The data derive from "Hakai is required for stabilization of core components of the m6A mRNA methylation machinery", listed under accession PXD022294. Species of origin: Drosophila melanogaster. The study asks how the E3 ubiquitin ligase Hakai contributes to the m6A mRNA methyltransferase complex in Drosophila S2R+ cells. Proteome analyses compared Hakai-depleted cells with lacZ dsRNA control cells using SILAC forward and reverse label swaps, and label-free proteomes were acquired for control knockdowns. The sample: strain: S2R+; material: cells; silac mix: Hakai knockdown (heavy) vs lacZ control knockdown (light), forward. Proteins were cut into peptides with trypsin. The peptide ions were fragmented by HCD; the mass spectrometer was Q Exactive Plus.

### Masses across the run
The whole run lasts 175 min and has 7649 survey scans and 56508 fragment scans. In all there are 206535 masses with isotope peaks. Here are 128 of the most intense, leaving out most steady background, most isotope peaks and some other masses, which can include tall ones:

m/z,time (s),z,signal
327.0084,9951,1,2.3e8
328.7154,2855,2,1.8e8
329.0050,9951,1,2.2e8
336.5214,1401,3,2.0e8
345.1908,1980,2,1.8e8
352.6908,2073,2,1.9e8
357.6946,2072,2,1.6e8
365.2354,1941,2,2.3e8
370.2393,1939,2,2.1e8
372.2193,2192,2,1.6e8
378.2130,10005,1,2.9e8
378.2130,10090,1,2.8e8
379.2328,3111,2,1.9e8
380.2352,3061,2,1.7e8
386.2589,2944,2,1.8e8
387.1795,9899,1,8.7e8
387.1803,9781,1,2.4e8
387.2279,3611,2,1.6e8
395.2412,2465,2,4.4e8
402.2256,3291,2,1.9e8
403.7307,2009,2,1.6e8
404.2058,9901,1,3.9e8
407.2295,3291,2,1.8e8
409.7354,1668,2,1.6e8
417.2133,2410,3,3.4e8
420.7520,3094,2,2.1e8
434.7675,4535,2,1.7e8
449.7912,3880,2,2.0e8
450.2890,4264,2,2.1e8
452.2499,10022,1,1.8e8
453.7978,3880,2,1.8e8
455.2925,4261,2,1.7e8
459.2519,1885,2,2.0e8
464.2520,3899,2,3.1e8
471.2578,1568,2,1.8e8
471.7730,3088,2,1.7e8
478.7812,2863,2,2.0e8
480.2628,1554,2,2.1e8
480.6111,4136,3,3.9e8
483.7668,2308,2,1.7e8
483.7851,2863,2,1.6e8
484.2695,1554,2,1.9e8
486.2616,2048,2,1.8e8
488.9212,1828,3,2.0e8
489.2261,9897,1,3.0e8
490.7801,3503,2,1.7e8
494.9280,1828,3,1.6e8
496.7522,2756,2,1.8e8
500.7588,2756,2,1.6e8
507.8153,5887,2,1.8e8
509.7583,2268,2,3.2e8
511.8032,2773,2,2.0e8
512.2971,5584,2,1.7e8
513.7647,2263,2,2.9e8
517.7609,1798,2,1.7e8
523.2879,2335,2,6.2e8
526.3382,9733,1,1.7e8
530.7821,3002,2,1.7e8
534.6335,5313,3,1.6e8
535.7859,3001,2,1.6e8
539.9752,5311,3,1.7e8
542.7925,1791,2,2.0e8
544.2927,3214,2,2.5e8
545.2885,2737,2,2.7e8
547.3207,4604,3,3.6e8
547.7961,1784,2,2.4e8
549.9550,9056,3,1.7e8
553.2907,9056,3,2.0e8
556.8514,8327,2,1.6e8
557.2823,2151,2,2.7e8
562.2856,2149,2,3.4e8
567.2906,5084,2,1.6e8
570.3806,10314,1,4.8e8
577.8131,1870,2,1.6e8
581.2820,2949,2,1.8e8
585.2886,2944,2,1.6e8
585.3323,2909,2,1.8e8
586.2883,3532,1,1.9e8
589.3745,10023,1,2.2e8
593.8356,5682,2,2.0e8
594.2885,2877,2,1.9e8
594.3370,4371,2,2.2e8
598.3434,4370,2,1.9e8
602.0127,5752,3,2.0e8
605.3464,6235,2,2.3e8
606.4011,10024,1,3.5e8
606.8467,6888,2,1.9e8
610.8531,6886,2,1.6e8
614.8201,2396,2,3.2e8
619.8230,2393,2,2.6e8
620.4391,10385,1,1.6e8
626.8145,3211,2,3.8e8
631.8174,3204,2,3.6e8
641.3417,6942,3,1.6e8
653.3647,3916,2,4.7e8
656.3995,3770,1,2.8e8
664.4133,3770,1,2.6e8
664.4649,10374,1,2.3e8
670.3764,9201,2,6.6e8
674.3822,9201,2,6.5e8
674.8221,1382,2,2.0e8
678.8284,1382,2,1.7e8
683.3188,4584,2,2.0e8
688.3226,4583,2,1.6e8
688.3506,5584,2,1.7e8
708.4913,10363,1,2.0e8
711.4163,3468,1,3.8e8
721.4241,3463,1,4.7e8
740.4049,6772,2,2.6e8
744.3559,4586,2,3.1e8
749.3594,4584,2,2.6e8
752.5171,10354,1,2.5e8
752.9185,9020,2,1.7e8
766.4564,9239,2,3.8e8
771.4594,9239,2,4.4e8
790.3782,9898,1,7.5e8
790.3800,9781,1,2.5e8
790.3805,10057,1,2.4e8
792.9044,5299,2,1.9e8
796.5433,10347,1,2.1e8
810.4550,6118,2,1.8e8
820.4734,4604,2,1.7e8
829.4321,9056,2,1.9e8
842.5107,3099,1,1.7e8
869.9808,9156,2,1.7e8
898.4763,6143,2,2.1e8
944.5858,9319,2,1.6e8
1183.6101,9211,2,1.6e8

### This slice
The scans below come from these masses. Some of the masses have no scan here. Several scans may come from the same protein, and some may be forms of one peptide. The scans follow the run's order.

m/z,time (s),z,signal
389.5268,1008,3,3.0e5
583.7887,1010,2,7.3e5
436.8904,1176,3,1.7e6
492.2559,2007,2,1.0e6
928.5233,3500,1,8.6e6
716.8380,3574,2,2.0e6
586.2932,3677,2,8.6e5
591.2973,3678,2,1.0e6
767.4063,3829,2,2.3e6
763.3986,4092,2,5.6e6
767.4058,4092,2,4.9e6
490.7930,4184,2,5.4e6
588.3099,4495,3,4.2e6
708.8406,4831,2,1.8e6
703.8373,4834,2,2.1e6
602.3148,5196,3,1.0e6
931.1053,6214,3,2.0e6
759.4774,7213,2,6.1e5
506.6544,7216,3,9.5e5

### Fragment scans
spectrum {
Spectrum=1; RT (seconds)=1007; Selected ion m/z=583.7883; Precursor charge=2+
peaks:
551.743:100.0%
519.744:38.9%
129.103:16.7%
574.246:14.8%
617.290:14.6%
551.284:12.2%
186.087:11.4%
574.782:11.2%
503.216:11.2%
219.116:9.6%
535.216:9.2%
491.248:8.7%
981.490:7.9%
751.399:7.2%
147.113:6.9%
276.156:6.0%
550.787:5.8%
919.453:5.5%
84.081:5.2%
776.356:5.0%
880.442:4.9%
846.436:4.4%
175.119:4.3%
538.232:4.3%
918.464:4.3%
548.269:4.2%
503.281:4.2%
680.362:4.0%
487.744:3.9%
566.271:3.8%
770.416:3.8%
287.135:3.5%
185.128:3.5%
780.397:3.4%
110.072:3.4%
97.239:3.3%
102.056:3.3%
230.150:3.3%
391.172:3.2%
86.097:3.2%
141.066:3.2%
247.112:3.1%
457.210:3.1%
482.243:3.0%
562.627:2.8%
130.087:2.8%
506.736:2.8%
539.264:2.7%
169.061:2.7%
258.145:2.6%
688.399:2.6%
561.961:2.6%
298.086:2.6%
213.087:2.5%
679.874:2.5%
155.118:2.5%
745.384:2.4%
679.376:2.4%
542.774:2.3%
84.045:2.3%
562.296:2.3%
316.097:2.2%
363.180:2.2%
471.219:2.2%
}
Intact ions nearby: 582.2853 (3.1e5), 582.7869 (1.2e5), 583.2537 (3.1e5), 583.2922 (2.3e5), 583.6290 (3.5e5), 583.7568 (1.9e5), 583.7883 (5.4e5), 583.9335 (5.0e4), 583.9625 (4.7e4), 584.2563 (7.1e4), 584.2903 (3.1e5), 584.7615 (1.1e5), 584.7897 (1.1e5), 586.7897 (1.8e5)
Annotated peaks:
| m/z | ion |
|---|---|
| 147.113 | y1 +K |
| 276.156 | y2 +E |
| 680.362 | y5 +FKE |
| 751.399 | y6 +A |
| 880.442 | y7 +E |
| 981.490 | y8 +T |
| 491.248 | y8^2+ |
| 548.269 | y9^2+ +N |
| 186.087 | b2 +AN |
| 287.135 | b3 +T |
| 129.103 | y1-H2O |
| 130.087 | y1-NH3 |
| 258.145 | y2-H2O |
| 482.243 | y8-H2O^2+ |
| 539.264 | y9-H2O^2+ |
| 169.061 | b2-NH3 |
| 574.782 | p-H2O^2+ |
| 84.045 | immonium E-H2O |
| 84.081 | immonium K-NH3 |
| 102.056 | immonium E |
Putative IDs:
  ANTEAFKEEK, 0.99

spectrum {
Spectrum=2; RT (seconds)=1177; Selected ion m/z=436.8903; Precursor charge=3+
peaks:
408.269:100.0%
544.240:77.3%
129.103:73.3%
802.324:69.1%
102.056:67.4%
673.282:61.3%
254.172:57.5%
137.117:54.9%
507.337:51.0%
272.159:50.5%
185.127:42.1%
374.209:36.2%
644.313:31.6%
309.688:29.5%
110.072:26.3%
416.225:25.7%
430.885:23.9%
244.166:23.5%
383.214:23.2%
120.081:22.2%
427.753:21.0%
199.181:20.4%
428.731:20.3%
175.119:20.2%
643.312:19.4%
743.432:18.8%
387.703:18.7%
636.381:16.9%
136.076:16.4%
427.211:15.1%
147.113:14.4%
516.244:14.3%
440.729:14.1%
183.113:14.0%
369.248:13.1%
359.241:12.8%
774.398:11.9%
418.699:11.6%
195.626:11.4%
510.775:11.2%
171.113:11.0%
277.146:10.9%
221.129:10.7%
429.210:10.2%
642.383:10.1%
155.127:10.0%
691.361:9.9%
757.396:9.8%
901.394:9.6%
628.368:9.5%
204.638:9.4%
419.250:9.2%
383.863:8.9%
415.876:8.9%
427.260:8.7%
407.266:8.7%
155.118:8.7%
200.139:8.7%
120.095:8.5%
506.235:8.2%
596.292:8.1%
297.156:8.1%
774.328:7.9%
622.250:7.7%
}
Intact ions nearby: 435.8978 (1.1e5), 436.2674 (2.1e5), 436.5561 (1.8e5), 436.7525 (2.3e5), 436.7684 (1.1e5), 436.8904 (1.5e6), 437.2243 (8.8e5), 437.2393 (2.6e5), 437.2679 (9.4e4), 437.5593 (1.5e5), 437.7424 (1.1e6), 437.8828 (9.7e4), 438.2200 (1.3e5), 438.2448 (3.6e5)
Annotated peaks:
| m/z | ion |
|---|---|
| 185.127 | y1 +R[Label:13C(6)15N(4)] |
| 272.159 | y2 +S |
| 408.269 | y3 +K[Label:13C(6)15N(2)] |
| 204.638 | y3^2+ |
| 507.337 | y4 +V |
| 254.172 | y4^2+ |
| 636.381 | y5 +E |
| 383.214 | y6^2+ +E |
| 440.729 | y7^2+ +D |
| 429.210 | b3 +R[Label:13C(6)15N(4)]FD |
| 544.240 | b4 +D |
| 673.282 | b5 +E |
| 802.324 | b6 +E |
| 901.394 | b7 +V |
| 309.688 | y5-H2O^2+ |
| 374.209 | y6-H2O^2+ |
| 297.156 | b2-NH3 |
| 516.244 | a4 |
| 774.328 | a6 |
| 430.885 | p-H2O^3+ |
| 102.056 | immonium E |
| 120.081 | immonium F |
Putative IDs:
  R[Label:13C(6)15N(4)]FDDEEVK[Label:13C(6)15N(2)]SR[Label:13C(6)15N(4)], 0.99

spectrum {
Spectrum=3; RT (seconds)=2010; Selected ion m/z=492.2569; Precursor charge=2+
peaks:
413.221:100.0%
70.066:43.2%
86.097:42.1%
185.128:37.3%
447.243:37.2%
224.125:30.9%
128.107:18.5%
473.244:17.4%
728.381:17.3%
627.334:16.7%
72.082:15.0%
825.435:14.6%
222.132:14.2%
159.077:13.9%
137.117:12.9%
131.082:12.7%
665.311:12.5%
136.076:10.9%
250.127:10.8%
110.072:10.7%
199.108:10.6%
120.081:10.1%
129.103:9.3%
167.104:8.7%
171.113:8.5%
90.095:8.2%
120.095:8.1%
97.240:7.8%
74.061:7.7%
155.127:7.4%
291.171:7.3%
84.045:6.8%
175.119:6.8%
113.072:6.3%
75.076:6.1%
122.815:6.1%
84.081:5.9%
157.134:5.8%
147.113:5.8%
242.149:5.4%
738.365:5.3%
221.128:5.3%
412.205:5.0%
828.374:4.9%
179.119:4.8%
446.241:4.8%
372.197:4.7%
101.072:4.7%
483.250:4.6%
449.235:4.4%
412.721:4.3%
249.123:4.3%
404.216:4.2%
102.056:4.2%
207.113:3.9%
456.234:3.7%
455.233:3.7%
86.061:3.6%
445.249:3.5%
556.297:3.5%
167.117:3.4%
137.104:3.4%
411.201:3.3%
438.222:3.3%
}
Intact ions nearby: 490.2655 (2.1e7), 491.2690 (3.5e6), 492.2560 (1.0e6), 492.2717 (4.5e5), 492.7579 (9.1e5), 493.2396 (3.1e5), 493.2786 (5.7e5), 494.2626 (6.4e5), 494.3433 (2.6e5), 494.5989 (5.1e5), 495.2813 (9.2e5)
Annotated peaks:
| m/z | ion |
|---|---|
| 185.128 | y1 +R[Label:13C(6)15N(4)] |
| 556.297 | y4 +ELE |
| 627.334 | y5 +A |
| 728.381 | y6 +T |
| 825.435 | y7 +P |
| 413.221 | y7^2+ |
| 159.077 | b2 +GT |
| 167.117 | y1-H2O |
| 404.216 | y7-H2O^2+ |
| 455.233 | y8-NH3^2+ |
| 131.082 | a2 |
| 483.250 | p-H2O^2+ |
| 171.113 | internal-TP-CO |
| 199.108 | internal-TP |
| 70.066 | immonium P |
| 74.061 | immonium T |
| 84.045 | immonium E-H2O |
| 86.097 | immonium L/I |
| 102.056 | immonium E |
Putative IDs:
  GTPTAELER[Label:13C(6)15N(4)], 0.99

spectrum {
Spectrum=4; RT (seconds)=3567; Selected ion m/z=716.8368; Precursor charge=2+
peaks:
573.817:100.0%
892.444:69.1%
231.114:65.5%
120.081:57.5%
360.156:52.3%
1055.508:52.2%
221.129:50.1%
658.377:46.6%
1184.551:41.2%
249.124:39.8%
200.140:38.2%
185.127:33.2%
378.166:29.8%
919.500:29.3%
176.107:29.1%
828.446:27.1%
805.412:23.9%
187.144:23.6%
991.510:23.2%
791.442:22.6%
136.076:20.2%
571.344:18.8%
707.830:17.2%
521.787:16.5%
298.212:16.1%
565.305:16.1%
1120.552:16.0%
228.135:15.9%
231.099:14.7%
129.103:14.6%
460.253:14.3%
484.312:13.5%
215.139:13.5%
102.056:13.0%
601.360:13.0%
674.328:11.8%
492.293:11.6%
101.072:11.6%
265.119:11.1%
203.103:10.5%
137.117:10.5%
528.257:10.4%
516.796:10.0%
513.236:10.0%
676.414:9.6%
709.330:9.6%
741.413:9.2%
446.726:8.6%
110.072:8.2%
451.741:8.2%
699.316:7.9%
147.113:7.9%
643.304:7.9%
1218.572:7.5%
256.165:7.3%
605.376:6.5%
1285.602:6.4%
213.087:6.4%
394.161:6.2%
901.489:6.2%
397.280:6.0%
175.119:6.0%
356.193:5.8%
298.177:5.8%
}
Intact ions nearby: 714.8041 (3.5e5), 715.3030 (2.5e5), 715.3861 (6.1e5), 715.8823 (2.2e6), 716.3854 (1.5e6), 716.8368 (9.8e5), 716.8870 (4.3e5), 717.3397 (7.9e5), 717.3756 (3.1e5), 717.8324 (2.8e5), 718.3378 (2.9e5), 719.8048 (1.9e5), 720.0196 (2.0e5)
Annotated peaks:
| m/z | ion |
|---|---|
| 185.127 | y1 +R[Label:13C(6)15N(4)] |
| 298.212 | y2 +I |
| 397.280 | y3 +V |
| 484.312 | y4 +S |
| 571.344 | y5 +S |
| 658.377 | y6 +S |
| 805.412 | y7 +M[Oxidation] |
| 892.444 | y8 +S |
| 446.726 | y8^2+ |
| 1055.508 | y9 +Y |
| 528.257 | y9^2+ |
| 1184.551 | y10 +E |
| 1285.602 | y11 +T |
| 643.304 | y11^2+ |
| 249.124 | b2 +FT |
| 378.166 | b3 +E |
| 741.413 | y7-CH4SO |
| 828.446 | y8-CH4SO |
| 991.510 | y9-CH4SO |
| 1120.552 | y10-CH4SO |
| 231.114 | b2-H2O |
| 360.156 | b3-H2O |
| 221.129 | a2 |
| 707.830 | p-H2O^2+ |
| 203.103 | internal-TE-CO |
| 213.087 | internal-TE-H2O |
| 231.099 | internal-TE |
| 394.161 | internal-TEY |
| 102.056 | immonium E |
| 120.081 | immonium F |
| 136.076 | immonium Y |
Putative IDs:
  FTEYSM[Oxidation]SSSVIR[Label:13C(6)15N(4)], 0.99

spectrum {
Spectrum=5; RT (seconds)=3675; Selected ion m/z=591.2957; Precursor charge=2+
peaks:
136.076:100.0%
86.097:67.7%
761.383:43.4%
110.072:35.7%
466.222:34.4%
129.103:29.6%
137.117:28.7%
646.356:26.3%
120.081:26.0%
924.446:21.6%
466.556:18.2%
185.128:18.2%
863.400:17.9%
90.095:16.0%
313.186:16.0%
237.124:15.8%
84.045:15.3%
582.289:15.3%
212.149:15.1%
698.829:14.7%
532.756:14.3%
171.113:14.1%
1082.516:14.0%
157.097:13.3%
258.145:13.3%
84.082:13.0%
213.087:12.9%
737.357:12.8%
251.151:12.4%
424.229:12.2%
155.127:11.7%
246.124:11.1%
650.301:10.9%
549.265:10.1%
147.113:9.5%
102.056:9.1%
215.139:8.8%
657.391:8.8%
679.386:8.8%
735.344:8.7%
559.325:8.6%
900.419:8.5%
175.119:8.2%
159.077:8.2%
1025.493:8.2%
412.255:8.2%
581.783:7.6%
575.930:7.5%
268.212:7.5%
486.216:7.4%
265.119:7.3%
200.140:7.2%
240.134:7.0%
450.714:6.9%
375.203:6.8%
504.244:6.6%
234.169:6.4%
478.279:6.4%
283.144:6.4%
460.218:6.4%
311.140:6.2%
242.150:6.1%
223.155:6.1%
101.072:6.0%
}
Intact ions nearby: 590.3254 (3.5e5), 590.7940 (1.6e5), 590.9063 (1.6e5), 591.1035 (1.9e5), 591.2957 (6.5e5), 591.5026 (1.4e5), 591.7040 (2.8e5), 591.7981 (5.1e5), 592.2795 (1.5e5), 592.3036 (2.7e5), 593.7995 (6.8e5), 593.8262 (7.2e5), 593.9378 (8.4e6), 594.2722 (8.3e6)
Annotated peaks:
| m/z | ion |
|---|---|
| 185.128 | y1 +R[Label:13C(6)15N(4)] |
| 313.186 | y2 +Q |
| 412.255 | y3 +V |
| 559.325 | y4 +F |
| 646.356 | y5 +S |
| 761.383 | y6 +D |
| 924.446 | y7 +Y |
| 1025.493 | y8 +T |
| 1082.516 | y9 +G |
| 157.097 | b2 +VG |
| 258.145 | b3 +T |
| 504.244 | y8-H2O^2+ |
| 532.756 | y9-H2O^2+ |
| 240.134 | b3-H2O |
| 129.103 | a2 |
| 582.289 | p-H2O^2+ |
| 375.203 | internal-FVQ |
| 84.045 | immonium Q-NH3 |
| 101.072 | immonium Q |
| 120.081 | immonium F |
| 136.076 | immonium Y |
Putative IDs:
  VGTYDSFVQR[Label:13C(6)15N(4)], 0.99

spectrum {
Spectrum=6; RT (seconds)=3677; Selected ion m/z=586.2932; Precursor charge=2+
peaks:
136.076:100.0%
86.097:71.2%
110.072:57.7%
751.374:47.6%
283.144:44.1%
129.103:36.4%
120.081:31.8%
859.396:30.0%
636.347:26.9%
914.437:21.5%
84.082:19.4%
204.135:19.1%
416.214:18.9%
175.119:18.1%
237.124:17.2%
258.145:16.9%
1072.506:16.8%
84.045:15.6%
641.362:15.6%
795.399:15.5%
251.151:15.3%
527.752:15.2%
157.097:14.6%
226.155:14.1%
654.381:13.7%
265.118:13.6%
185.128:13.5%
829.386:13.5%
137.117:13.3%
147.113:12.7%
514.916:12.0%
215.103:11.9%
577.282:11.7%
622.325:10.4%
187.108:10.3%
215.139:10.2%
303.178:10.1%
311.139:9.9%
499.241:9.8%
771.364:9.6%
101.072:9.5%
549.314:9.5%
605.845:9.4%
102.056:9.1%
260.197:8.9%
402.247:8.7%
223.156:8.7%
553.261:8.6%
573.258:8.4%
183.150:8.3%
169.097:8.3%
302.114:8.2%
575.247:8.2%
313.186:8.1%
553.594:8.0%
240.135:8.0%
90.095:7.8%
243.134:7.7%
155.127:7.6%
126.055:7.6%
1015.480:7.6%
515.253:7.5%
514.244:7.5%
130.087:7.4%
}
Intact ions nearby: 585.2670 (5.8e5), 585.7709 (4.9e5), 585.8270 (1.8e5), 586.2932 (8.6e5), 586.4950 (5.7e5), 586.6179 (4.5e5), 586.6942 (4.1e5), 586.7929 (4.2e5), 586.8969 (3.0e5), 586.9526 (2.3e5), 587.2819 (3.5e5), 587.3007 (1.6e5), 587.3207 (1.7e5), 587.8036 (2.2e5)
Relative to scan 5, the neutral mass is about 10.01 Da lighter. The peaks in common include that scan's b2 and b3. Moved by the same mass: scan 5's y1 to 175.119, y2 to 303.178, y3 to 402.247, y4 to 549.314, y5 to 636.347.
Annotated peaks:
| m/z | ion |
|---|---|
| 175.119 | y1 +R |
| 303.178 | y2 +Q |
| 402.247 | y3 +V |
| 549.314 | y4 +F |
| 636.347 | y5 +S |
| 751.374 | y6 +D |
| 914.437 | y7 +Y |
| 1015.480 | y8 +T |
| 1072.506 | y9 +G |
| 157.097 | b2 +VG |
| 258.145 | b3 +T |
| 499.241 | y8-H2O^2+ |
| 527.752 | y9-H2O^2+ |
| 240.135 | b3-H2O |
| 129.103 | a2 |
| 577.282 | p-H2O^2+ |
| 84.045 | immonium Q-NH3 |
| 101.072 | immonium Q |
| 120.081 | immonium F |
| 136.076 | immonium Y |
Putative IDs:
  VGTYDSFVQR, 0.99

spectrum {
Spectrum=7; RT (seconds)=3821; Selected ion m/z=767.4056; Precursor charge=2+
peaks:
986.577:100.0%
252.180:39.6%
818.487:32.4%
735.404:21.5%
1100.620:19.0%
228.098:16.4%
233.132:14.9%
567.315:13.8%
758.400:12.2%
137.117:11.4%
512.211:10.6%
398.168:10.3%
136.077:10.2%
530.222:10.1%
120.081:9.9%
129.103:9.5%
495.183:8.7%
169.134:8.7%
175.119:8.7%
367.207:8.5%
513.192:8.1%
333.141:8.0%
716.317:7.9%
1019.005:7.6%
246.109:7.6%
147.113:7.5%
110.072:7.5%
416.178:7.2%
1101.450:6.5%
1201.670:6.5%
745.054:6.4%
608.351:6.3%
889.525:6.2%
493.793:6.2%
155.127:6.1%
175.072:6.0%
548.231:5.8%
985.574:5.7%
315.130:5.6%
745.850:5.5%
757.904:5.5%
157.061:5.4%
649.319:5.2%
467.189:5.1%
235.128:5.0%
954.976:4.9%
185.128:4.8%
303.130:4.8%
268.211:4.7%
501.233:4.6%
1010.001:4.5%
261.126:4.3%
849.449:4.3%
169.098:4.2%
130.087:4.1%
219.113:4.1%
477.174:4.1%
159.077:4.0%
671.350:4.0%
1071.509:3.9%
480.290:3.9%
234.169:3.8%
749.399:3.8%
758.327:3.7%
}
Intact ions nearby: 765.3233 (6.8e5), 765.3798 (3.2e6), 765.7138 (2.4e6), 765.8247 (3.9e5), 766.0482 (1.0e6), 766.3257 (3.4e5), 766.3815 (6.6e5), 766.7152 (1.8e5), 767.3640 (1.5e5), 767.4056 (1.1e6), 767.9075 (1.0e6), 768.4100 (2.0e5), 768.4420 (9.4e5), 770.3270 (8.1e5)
Annotated peaks:
| m/z | ion |
|---|---|
| 155.127 | y1 +K[Label:13C(6)15N(2)] |
| 252.180 | y2 +P |
| 367.207 | y3 +D |
| 480.290 | y4 +I |
| 608.351 | y5 +Q |
| 818.487 | y7 +PI |
| 889.525 | y8 +A |
| 986.577 | y9 +P |
| 493.793 | y9^2+ |
| 1100.620 | y10 +N |
| 1201.670 | y11 +T |
| 175.072 | b2 +SS |
| 246.109 | b3 +A |
| 333.141 | b4 +S |
| 548.231 | b6 +TN |
| 716.317 | b8 +PA |
| 137.117 | y1-H2O |
| 234.169 | y2-H2O |
| 157.061 | b2-H2O |
| 228.098 | b3-H2O |
| 315.130 | b4-H2O |
| 416.178 | b5-H2O |
| 530.222 | b6-H2O |
| 758.400 | p-H2O^2+ |
| 159.077 | internal-SA |
| 169.098 | internal-PA |
| 303.130 | internal-STN |
| 567.315 | internal-PIQID |
Putative IDs:
  SSASTNPAPIQIDPK[Label:13C(6)15N(2)], 0.99

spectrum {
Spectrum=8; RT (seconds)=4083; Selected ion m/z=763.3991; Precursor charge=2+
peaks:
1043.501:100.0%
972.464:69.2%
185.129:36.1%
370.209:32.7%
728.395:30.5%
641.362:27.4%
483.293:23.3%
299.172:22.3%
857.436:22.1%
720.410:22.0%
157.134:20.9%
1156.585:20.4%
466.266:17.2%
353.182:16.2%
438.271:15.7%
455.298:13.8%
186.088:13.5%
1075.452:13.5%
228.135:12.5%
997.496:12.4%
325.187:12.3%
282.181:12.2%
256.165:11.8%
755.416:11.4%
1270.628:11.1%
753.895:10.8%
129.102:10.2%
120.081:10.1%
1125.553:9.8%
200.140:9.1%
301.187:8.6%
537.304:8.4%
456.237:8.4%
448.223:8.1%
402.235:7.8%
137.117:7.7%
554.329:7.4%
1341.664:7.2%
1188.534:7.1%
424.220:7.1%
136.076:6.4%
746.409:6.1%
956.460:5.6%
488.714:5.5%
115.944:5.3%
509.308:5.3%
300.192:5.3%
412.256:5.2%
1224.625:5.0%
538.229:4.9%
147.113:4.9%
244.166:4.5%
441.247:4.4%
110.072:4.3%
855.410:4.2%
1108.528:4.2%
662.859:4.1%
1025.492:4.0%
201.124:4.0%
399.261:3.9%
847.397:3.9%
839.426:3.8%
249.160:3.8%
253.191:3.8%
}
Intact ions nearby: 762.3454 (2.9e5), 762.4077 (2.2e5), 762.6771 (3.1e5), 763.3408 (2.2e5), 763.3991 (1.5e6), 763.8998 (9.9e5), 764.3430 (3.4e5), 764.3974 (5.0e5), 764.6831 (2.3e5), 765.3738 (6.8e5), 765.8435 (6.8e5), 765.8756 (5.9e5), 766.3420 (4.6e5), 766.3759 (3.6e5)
Annotated peaks:
| m/z | ion |
|---|---|
| 147.113 | y1 +K |
| 244.166 | y2 +P |
| 301.187 | y3 +G |
| 402.235 | y4 +T |
| 641.362 | y7 +PAA |
| 728.395 | y8 +S |
| 857.436 | y9 +E |
| 972.464 | y10 +D |
| 1043.501 | y11 +A |
| 1156.585 | y12 +L |
| 1270.628 | y13 +N |
| 1341.664 | y14 +A |
| 185.129 | b2 +AL |
| 256.165 | b3 +A |
| 370.209 | b4 +N |
| 483.293 | b5 +L |
| 554.329 | b6 +A |
| 129.102 | y1-H2O |
| 839.426 | y9-H2O |
| 1025.492 | y11-H2O |
| 353.182 | b4-NH3 |
| 466.266 | b5-NH3 |
| 537.304 | b6-NH3 |
| 157.134 | a2 |
| 455.298 | a5 |
| 186.088 | internal-AN |
| 200.140 | internal-NL-CO |
| 228.135 | internal-NL |
| 299.172 | internal-LAN |
| 412.256 | internal-LANL |
Putative IDs:
  ALANLADESPAATGPK, 0.99

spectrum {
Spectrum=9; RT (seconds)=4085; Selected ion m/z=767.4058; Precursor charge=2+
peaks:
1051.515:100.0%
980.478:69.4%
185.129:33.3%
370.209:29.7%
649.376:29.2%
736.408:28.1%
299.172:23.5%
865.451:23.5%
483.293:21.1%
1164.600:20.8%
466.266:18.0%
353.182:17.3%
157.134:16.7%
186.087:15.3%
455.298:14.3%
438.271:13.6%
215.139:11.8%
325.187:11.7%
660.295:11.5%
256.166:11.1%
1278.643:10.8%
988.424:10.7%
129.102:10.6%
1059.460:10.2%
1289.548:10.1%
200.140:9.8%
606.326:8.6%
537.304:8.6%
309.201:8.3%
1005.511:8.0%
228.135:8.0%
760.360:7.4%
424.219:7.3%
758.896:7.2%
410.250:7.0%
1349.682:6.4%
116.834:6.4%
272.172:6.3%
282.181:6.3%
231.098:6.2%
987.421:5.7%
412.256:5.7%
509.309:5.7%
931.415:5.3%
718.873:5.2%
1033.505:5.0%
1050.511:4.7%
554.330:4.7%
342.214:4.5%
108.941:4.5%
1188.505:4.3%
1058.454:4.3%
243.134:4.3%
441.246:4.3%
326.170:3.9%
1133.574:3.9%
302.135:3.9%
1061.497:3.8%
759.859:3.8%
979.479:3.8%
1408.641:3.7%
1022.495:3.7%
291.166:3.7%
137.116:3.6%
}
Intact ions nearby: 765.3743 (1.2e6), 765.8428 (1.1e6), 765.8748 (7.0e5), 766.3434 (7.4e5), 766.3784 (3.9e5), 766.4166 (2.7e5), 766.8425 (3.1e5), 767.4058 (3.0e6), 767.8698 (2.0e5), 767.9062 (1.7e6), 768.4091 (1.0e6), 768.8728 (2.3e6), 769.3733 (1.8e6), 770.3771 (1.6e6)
Against scan 8, the neutral mass is about 8.01 Da heavier. Recurring here: that scan's b2, b3, b4, b5 and b6. Shifted by that mass: scan 8's y3 to 309.201, y4 to 410.250, y7 to 649.376, y8 to 736.408, y9 to 865.451.
Annotated peaks:
| m/z | ion |
|---|---|
| 309.201 | y3 +GPK[Label:13C(6)15N(2)] |
| 410.250 | y4 +T |
| 649.376 | y7 +PAA |
| 736.408 | y8 +S |
| 865.451 | y9 +E |
| 980.478 | y10 +D |
| 1051.515 | y11 +A |
| 1164.600 | y12 +L |
| 1278.643 | y13 +N |
| 1349.682 | y14 +A |
| 185.129 | b2 +AL |
| 256.166 | b3 +A |
| 370.209 | b4 +N |
| 483.293 | b5 +L |
| 554.330 | b6 +A |
| 137.116 | y1-H2O |
| 424.219 | y9-H2O^2+ |
| 1033.505 | y11-H2O |
| 353.182 | b4-NH3 |
| 466.266 | b5-NH3 |
| 537.304 | b6-NH3 |
| 157.134 | a2 |
| 342.214 | a4 |
| 455.298 | a5 |
| 758.896 | p-NH3^2+ |
| 186.087 | internal-AN |
| 200.140 | internal-NL-CO |
| 228.135 | internal-NL |
| 299.172 | internal-LAN |
| 412.256 | internal-LANL |
Putative IDs:
  ALANLADESPAATGPK[Label:13C(6)15N(2)], 0.99

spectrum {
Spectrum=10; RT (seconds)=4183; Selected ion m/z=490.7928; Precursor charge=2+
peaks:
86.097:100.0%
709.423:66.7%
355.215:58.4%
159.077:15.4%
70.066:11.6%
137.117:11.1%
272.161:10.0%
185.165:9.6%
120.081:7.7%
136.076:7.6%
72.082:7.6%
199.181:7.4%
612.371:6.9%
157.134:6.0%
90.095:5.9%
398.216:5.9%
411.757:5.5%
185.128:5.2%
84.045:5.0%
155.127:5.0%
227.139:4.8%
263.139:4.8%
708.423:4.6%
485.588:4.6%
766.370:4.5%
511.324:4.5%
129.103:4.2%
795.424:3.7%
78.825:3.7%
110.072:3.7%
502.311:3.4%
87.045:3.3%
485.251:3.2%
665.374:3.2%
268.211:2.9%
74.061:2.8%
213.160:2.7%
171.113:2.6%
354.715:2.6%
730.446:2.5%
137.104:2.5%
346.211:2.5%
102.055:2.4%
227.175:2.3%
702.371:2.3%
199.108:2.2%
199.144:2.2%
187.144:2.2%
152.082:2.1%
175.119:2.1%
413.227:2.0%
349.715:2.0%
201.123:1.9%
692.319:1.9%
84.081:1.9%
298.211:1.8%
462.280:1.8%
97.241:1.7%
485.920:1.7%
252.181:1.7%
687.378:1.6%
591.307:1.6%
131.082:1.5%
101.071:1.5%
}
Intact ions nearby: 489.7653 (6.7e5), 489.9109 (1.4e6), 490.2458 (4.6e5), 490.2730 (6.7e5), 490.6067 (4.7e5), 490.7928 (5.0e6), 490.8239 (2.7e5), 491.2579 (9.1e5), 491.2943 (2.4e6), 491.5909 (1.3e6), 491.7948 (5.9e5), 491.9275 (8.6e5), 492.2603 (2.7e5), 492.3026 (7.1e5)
Annotated peaks:
| m/z | ion |
|---|---|
| 185.128 | y1 +R[Label:13C(6)15N(4)] |
| 298.211 | y2 +L |
| 511.324 | y4 +NV |
| 612.371 | y5 +T |
| 709.423 | y6 +P |
| 355.215 | y6^2+ |
| 411.757 | y7^2+ +L |
| 159.077 | b2 +TG |
| 272.161 | b3 +L |
| 346.211 | y6-H2O^2+ |
| 74.061 | a1 |
| 131.082 | a2 |
| 171.113 | internal-GL |
| 185.165 | internal-VL-CO |
| 199.108 | internal-PT |
| 213.160 | internal-VL |
| 70.066 | immonium P |
| 72.082 | immonium V |
| 86.097 | immonium L/I |
Putative IDs:
  TGLPTNVLR[Label:13C(6)15N(4)], 0.99

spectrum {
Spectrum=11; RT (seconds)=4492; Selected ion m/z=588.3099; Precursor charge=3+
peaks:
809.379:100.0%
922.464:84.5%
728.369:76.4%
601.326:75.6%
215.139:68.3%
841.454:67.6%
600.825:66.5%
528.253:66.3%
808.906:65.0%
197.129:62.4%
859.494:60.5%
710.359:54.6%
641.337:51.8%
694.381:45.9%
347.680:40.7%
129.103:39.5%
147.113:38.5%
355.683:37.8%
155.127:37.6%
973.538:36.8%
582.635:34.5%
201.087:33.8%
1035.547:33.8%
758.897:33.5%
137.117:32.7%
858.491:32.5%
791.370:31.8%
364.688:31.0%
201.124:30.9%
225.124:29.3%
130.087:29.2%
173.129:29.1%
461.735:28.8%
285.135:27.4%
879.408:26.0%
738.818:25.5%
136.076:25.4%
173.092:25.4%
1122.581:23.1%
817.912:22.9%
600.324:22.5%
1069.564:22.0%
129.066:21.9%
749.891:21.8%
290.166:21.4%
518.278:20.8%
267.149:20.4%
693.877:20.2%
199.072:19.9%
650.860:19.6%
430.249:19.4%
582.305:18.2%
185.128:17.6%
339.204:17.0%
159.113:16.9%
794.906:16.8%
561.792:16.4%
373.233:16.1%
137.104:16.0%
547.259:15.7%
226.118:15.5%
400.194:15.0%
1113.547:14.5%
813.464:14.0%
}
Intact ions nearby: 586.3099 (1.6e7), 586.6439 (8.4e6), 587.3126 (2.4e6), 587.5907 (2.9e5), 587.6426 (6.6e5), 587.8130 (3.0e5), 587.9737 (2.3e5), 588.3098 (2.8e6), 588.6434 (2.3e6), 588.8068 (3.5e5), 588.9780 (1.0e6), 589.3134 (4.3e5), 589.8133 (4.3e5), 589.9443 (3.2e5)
Annotated peaks:
| m/z | ion |
|---|---|
| 147.113 | y1 +K |
| 290.166 | y4^2+ +RFE |
| 347.680 | y5^2+ +D |
| 809.379 | y6 +D |
| 922.464 | y7 +L |
| 461.735 | y7^2+ |
| 1035.547 | y8 +L |
| 518.278 | y8^2+ |
| 1122.581 | y9 +S |
| 561.792 | y9^2+ |
| 400.194 | b3 +RNE |
| 528.253 | b4 +Q |
| 641.337 | b5 +L |
| 728.369 | b6 +S |
| 364.688 | b6^2+ |
| 841.454 | b7 +L |
| 1069.564 | b9 +LD |
| 808.906 | b13^2+ |
| 129.103 | y1-H2O |
| 130.087 | y1-NH3 |
| 791.370 | y6-H2O |
| 794.906 | y13-H2O^2+ |
| 710.359 | b6-H2O |
| 355.683 | b6-H2O^2+ |
| 813.464 | a7 |
| 582.305 | p-H2O^3+ |
| 582.635 | p-NH3^3+ |
| 173.129 | internal-LS-CO |
| 201.124 | internal-LS |
Putative IDs:
  RNEQLSLLDDRFEK, 0.99

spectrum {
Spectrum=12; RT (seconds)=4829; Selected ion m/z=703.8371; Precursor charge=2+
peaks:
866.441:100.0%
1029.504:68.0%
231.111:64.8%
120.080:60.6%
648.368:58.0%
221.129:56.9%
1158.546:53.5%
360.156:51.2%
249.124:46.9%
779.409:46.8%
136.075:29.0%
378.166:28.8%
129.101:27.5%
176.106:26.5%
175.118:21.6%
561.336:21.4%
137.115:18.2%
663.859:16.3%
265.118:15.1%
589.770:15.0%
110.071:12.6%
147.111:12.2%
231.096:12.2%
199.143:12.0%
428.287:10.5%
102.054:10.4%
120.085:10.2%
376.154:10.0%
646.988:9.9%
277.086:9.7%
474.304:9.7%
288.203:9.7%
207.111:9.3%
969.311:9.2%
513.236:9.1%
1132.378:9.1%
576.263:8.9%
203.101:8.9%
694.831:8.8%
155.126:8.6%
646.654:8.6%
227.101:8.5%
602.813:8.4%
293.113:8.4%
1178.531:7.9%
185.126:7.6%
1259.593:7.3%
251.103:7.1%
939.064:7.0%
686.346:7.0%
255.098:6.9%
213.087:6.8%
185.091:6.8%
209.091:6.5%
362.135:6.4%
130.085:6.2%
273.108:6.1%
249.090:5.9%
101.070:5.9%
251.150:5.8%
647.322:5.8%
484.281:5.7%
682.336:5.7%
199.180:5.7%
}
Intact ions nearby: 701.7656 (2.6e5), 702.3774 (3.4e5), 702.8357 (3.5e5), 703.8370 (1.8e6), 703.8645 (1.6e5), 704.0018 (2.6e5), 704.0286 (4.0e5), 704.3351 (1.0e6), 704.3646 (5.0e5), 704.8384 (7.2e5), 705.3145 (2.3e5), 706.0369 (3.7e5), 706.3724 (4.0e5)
Relative to scan 4, the neutral mass is about 26.00 Da lighter. The peaks in common include scan 4's b2 and b3. Shifted by that mass: that scan's y7 to 779.409, y8 to 866.441, y9 to 1029.504, y10 to 1158.546, y11 to 1259.593.
Annotated peaks:
| m/z | ion |
|---|---|
| 175.118 | y1 +R |
| 288.203 | y2 +I |
| 474.304 | y4 +SV |
| 561.336 | y5 +S |
| 648.368 | y6 +S |
| 779.409 | y7 +M |
| 866.441 | y8 +S |
| 1029.504 | y9 +Y |
| 1158.546 | y10 +E |
| 1259.593 | y11 +T |
| 249.124 | b2 +FT |
| 378.166 | b3 +E |
| 231.111 | b2-H2O |
| 360.156 | b3-H2O |
| 221.129 | a2 |
| 694.831 | p-H2O^2+ |
| 203.101 | internal-TE-CO |
| 213.087 | internal-TE-H2O |
| 231.096 | internal-TE |
| 251.103 | internal-YS |
| 265.118 | internal-EY-CO |
| 293.113 | internal-EY |
| 102.054 | immonium E |
| 120.080 | immonium F |
| 136.075 | immonium Y |
Putative IDs:
  FTEYSMSSSVIR, 0.99

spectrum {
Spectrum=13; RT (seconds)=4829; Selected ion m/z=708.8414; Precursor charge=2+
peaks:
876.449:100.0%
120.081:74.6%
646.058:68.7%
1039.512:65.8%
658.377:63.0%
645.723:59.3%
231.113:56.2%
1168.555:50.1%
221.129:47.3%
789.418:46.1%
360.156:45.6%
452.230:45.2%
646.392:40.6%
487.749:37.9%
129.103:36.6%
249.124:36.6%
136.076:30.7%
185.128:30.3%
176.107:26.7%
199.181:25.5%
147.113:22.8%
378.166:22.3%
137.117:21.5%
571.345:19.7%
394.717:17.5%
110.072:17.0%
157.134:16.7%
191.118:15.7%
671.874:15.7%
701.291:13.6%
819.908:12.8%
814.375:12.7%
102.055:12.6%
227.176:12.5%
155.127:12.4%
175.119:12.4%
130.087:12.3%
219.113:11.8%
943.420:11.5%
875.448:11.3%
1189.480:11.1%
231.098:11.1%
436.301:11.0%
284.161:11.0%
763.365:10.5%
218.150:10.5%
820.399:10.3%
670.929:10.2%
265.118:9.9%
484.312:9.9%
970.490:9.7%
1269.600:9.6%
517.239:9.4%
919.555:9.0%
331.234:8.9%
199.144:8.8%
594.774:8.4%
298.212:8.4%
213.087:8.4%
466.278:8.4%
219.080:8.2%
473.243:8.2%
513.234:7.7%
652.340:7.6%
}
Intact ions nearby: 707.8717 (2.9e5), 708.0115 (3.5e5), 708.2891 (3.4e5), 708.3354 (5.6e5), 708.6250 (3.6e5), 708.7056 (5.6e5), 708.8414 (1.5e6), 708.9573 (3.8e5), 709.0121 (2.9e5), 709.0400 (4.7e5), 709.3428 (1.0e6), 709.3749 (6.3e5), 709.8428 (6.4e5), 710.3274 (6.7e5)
Compared with scan 12, this peptide measures about 10.01 Da heavier. The peaks in common include scan 12's b2 and b3. Shifted by that mass: scan 12's y1 to 185.128, y2 to 298.212, y4 to 484.312, y5 to 571.345, y6 to 658.377.
Annotated peaks:
| m/z | ion |
|---|---|
| 185.128 | y1 +R[Label:13C(6)15N(4)] |
| 298.212 | y2 +I |
| 484.312 | y4 +SV |
| 571.345 | y5 +S |
| 658.377 | y6 +S |
| 789.418 | y7 +M |
| 876.449 | y8 +S |
| 1039.512 | y9 +Y |
| 1168.555 | y10 +E |
| 1269.600 | y11 +T |
| 249.124 | b2 +FT |
| 378.166 | b3 +E |
| 231.113 | b2-H2O |
| 360.156 | b3-H2O |
| 221.129 | a2 |
| 213.087 | internal-TE-H2O |
| 219.080 | internal-SM |
| 231.098 | internal-TE |
| 102.055 | immonium E |
| 120.081 | immonium F |
| 136.076 | immonium Y |
Putative IDs:
  FTEYSMSSSVIR[Label:13C(6)15N(4)], 0.99

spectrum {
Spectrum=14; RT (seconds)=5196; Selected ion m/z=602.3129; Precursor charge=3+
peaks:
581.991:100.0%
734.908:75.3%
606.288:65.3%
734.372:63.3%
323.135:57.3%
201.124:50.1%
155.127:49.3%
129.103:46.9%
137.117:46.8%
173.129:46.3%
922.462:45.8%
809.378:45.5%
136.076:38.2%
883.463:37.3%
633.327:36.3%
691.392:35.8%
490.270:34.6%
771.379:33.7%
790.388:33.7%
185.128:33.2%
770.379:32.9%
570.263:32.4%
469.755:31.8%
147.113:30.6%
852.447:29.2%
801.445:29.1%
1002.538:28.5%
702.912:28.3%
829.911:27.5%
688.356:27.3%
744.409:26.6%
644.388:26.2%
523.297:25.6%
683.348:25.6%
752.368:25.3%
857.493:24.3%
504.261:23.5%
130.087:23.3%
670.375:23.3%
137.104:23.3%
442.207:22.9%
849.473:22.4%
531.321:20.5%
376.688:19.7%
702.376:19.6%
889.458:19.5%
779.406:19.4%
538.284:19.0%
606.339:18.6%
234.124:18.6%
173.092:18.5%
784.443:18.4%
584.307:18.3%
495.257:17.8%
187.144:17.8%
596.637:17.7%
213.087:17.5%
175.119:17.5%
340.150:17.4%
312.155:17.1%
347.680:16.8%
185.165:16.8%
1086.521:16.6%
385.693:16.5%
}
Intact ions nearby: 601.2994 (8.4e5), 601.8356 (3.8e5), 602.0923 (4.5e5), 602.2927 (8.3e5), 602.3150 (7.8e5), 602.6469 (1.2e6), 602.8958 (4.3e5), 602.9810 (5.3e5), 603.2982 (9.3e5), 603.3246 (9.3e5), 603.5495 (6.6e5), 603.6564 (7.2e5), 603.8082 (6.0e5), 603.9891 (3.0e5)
Relative to scan 11, the neutral mass is about 42.01 Da heavier. Shared peaks include scan 11's y1, y5^2+, y6 and y7. Shifted by that mass, divided by the ion's charge: scan 11's b3 to 442.207, b4 to 570.263, b5 to 683.348, b6 to 770.379, b6^2+ to 385.693.
Annotated peaks:
| m/z | ion |
|---|---|
| 147.113 | y1 +K |
| 347.680 | y5^2+ |
| 809.378 | y6 +D |
| 922.462 | y7 +L |
| 442.207 | b3 +[Acetyl]-RNE |
| 570.263 | b4 +Q |
| 683.348 | b5 +L |
| 770.379 | b6 +S |
| 385.693 | b6^2+ |
| 883.463 | b7 +L |
| 829.911 | b13^2+ |
| 129.103 | y1-H2O |
| 130.087 | y1-NH3 |
| 752.368 | b6-H2O |
| 376.688 | b6-H2O^2+ |
| 596.637 | p-NH3^3+ |
Putative IDs:
  [Acetyl]-RNEQLSLLDDRFEK, 0.65

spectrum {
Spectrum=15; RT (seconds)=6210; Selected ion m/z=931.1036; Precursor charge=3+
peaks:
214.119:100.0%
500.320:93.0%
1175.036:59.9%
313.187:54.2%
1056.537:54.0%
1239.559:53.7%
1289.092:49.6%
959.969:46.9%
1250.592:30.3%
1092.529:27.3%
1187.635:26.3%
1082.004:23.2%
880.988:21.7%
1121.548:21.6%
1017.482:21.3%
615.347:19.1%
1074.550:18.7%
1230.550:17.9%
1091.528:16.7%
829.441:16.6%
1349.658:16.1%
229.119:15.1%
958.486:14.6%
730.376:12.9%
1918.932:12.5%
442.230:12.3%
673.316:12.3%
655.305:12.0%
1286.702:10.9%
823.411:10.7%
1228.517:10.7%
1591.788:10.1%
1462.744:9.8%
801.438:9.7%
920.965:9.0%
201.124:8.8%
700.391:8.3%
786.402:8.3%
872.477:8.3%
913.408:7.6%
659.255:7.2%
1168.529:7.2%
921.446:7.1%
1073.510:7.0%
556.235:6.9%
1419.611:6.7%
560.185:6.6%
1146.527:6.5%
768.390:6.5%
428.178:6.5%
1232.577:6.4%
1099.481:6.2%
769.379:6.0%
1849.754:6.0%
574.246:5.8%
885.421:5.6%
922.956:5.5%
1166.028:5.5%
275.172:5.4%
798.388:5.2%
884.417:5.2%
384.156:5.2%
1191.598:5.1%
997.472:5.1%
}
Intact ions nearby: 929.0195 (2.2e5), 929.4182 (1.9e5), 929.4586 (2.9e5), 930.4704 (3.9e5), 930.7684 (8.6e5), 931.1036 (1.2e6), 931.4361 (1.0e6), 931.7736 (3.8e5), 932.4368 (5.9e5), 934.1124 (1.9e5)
Annotated peaks:
| m/z | ion |
|---|---|
| 275.172 | y2 +QK |
| 500.320 | y4 +PK |
| 615.347 | y5 +D |
| 730.376 | y6 +D |
| 829.441 | y7 +V |
| 958.486 | y8 +E |
| 1121.548 | y9 +Y |
| 1250.592 | y10 +E |
| 1349.658 | y11 +V |
| 1462.744 | y12 +L |
| 1591.788 | y13 +E |
| 1918.932 | y16 +PTE |
| 959.969 | y16^2+ |
| 1017.482 | y17^2+ +D |
| 1082.004 | y18^2+ +E |
| 1146.527 | y19^2+ +E |
| 1175.036 | y20^2+ +G |
| 1239.559 | y21^2+ +E |
| 1289.092 | y22^2+ +V |
| 214.119 | b2 +NV |
| 313.187 | b3 +V |
| 442.230 | b4 +E |
| 1232.577 | y10-H2O |
| 1166.028 | y20-H2O^2+ |
| 1230.550 | y21-H2O^2+ |
| 201.124 | internal-VE-CO |
| 229.119 | internal-VE |
Putative IDs:
  NVVEGEEDPTEELVEYEVDDPKQK via the M+1 peak, 0.99

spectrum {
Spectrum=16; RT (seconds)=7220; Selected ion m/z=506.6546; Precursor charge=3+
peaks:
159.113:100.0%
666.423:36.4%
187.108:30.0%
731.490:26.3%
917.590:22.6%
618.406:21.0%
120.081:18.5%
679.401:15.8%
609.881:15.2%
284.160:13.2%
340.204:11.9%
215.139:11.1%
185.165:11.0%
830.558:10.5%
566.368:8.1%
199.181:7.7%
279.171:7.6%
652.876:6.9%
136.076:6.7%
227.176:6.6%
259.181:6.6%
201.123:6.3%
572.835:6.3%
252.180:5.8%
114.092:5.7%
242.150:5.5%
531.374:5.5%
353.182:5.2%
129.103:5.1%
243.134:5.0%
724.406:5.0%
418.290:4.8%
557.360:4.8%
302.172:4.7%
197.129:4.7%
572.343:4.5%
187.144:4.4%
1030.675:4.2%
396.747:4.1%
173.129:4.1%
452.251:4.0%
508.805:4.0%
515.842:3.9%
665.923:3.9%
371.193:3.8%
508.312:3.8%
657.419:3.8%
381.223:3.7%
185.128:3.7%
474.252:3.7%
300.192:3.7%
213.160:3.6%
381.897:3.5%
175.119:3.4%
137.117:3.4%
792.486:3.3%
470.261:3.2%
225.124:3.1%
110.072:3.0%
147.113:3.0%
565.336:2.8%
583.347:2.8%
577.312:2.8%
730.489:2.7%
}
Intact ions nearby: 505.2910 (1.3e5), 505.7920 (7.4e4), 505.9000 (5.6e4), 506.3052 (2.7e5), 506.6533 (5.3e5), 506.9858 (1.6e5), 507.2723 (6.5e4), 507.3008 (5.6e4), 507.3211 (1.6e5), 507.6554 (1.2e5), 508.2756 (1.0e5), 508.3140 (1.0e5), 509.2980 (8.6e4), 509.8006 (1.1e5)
Annotated peaks:
| m/z | ion |
|---|---|
| 252.180 | y2 +PK[Label:13C(6)15N(2)] |
| 418.290 | y3 +R[Label:13C(6)15N(4)] |
| 531.374 | y4 +I |
| 618.406 | y5 +S |
| 731.490 | y6 +L |
| 830.558 | y7 +V |
| 917.590 | y8 +S |
| 1030.675 | y9 +L |
| 515.842 | y9^2+ |
| 566.368 | y10^2+ +T |
| 609.881 | y11^2+ +S |
| 666.423 | y12^2+ +L |
| 187.108 | b2 +SV |
| 300.192 | b3 +L |
| 137.117 | y1-H2O |
| 557.360 | y10-H2O^2+ |
| 657.419 | y12-H2O^2+ |
| 470.261 | b5-H2O |
| 583.347 | b6-H2O |
| 159.113 | a2 |
| 173.129 | internal-LS-CO |
| 185.165 | internal-VL-CO |
| 187.144 | internal-TL-CO |
| 197.129 | internal-TL-H2O |
| 201.123 | internal-LS |
| 213.160 | internal-VL |
| 215.139 | internal-TL |
| 284.160 | internal-LST-H2O |
| 302.172 | internal-LST |
Putative IDs:
  SVLSTLSVLSIR[Label:13C(6)15N(4)]PK[Label:13C(6)15N(2)], 0.99

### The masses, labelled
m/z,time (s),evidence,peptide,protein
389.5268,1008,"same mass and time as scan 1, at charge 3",ANTEAFKEEK,LTV1
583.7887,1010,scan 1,ANTEAFKEEK,LTV1
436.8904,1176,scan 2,R[Label:13C(6)15N(4)]FDDEEVK[Label:13C(6)15N(2)]SR[Label:13C(6)15N(4)],LTV1
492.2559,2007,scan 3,GTPTAELER[Label:13C(6)15N(4)],Sin-RC
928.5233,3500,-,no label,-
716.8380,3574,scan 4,FTEYSM[Oxidation]SSSVIR[Label:13C(6)15N(4)],LTV1
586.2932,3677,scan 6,VGTYDSFVQR,Sin-RC
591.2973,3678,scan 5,VGTYDSFVQR[Label:13C(6)15N(4)],Sin-RC
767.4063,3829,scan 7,SSASTNPAPIQIDPK[Label:13C(6)15N(2)],LTV1
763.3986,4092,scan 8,ALANLADESPAATGPK,LTV1
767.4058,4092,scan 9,ALANLADESPAATGPK[Label:13C(6)15N(2)],LTV1
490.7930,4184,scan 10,TGLPTNVLR[Label:13C(6)15N(4)],LTV1
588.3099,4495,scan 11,RNEQLSLLDDRFEK,LTV1
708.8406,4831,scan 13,FTEYSMSSSVIR[Label:13C(6)15N(4)],LTV1
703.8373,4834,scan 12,FTEYSMSSSVIR,LTV1
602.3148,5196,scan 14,[Acetyl]-RNEQLSLLDDRFEK (uncertain),"LTV1, if the peptide is right"
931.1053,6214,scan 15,NVVEGEEDPTEELVEYEVDDPKQK via the M+1 peak,LTV1
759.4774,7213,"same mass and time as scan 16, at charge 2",SVLSTLSVLSIR[Label:13C(6)15N(4)]PK[Label:13C(6)15N(2)],LTV1
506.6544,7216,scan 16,SVLSTLSVLSIR[Label:13C(6)15N(4)]PK[Label:13C(6)15N(2)],LTV1

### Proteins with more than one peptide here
- Scans 1, 2, 4, 7, 8, 9, 10, 11, 12, 13, 15 and 16: 9 peptides of Protein LTV1 homolog (LTV1, Q7KN79). These scans cover residues 222-257, 316-339, 369-392, 403-418, 424-437 and 464-473 of its 493 residues. Scan 14 may belong here too.
- Scans 3, 5 and 6: 2 peptides of FI17863p1 (Sin-RC, H0RNI5). These scans cover residues 230-239 and 254-262 of its 522 residues.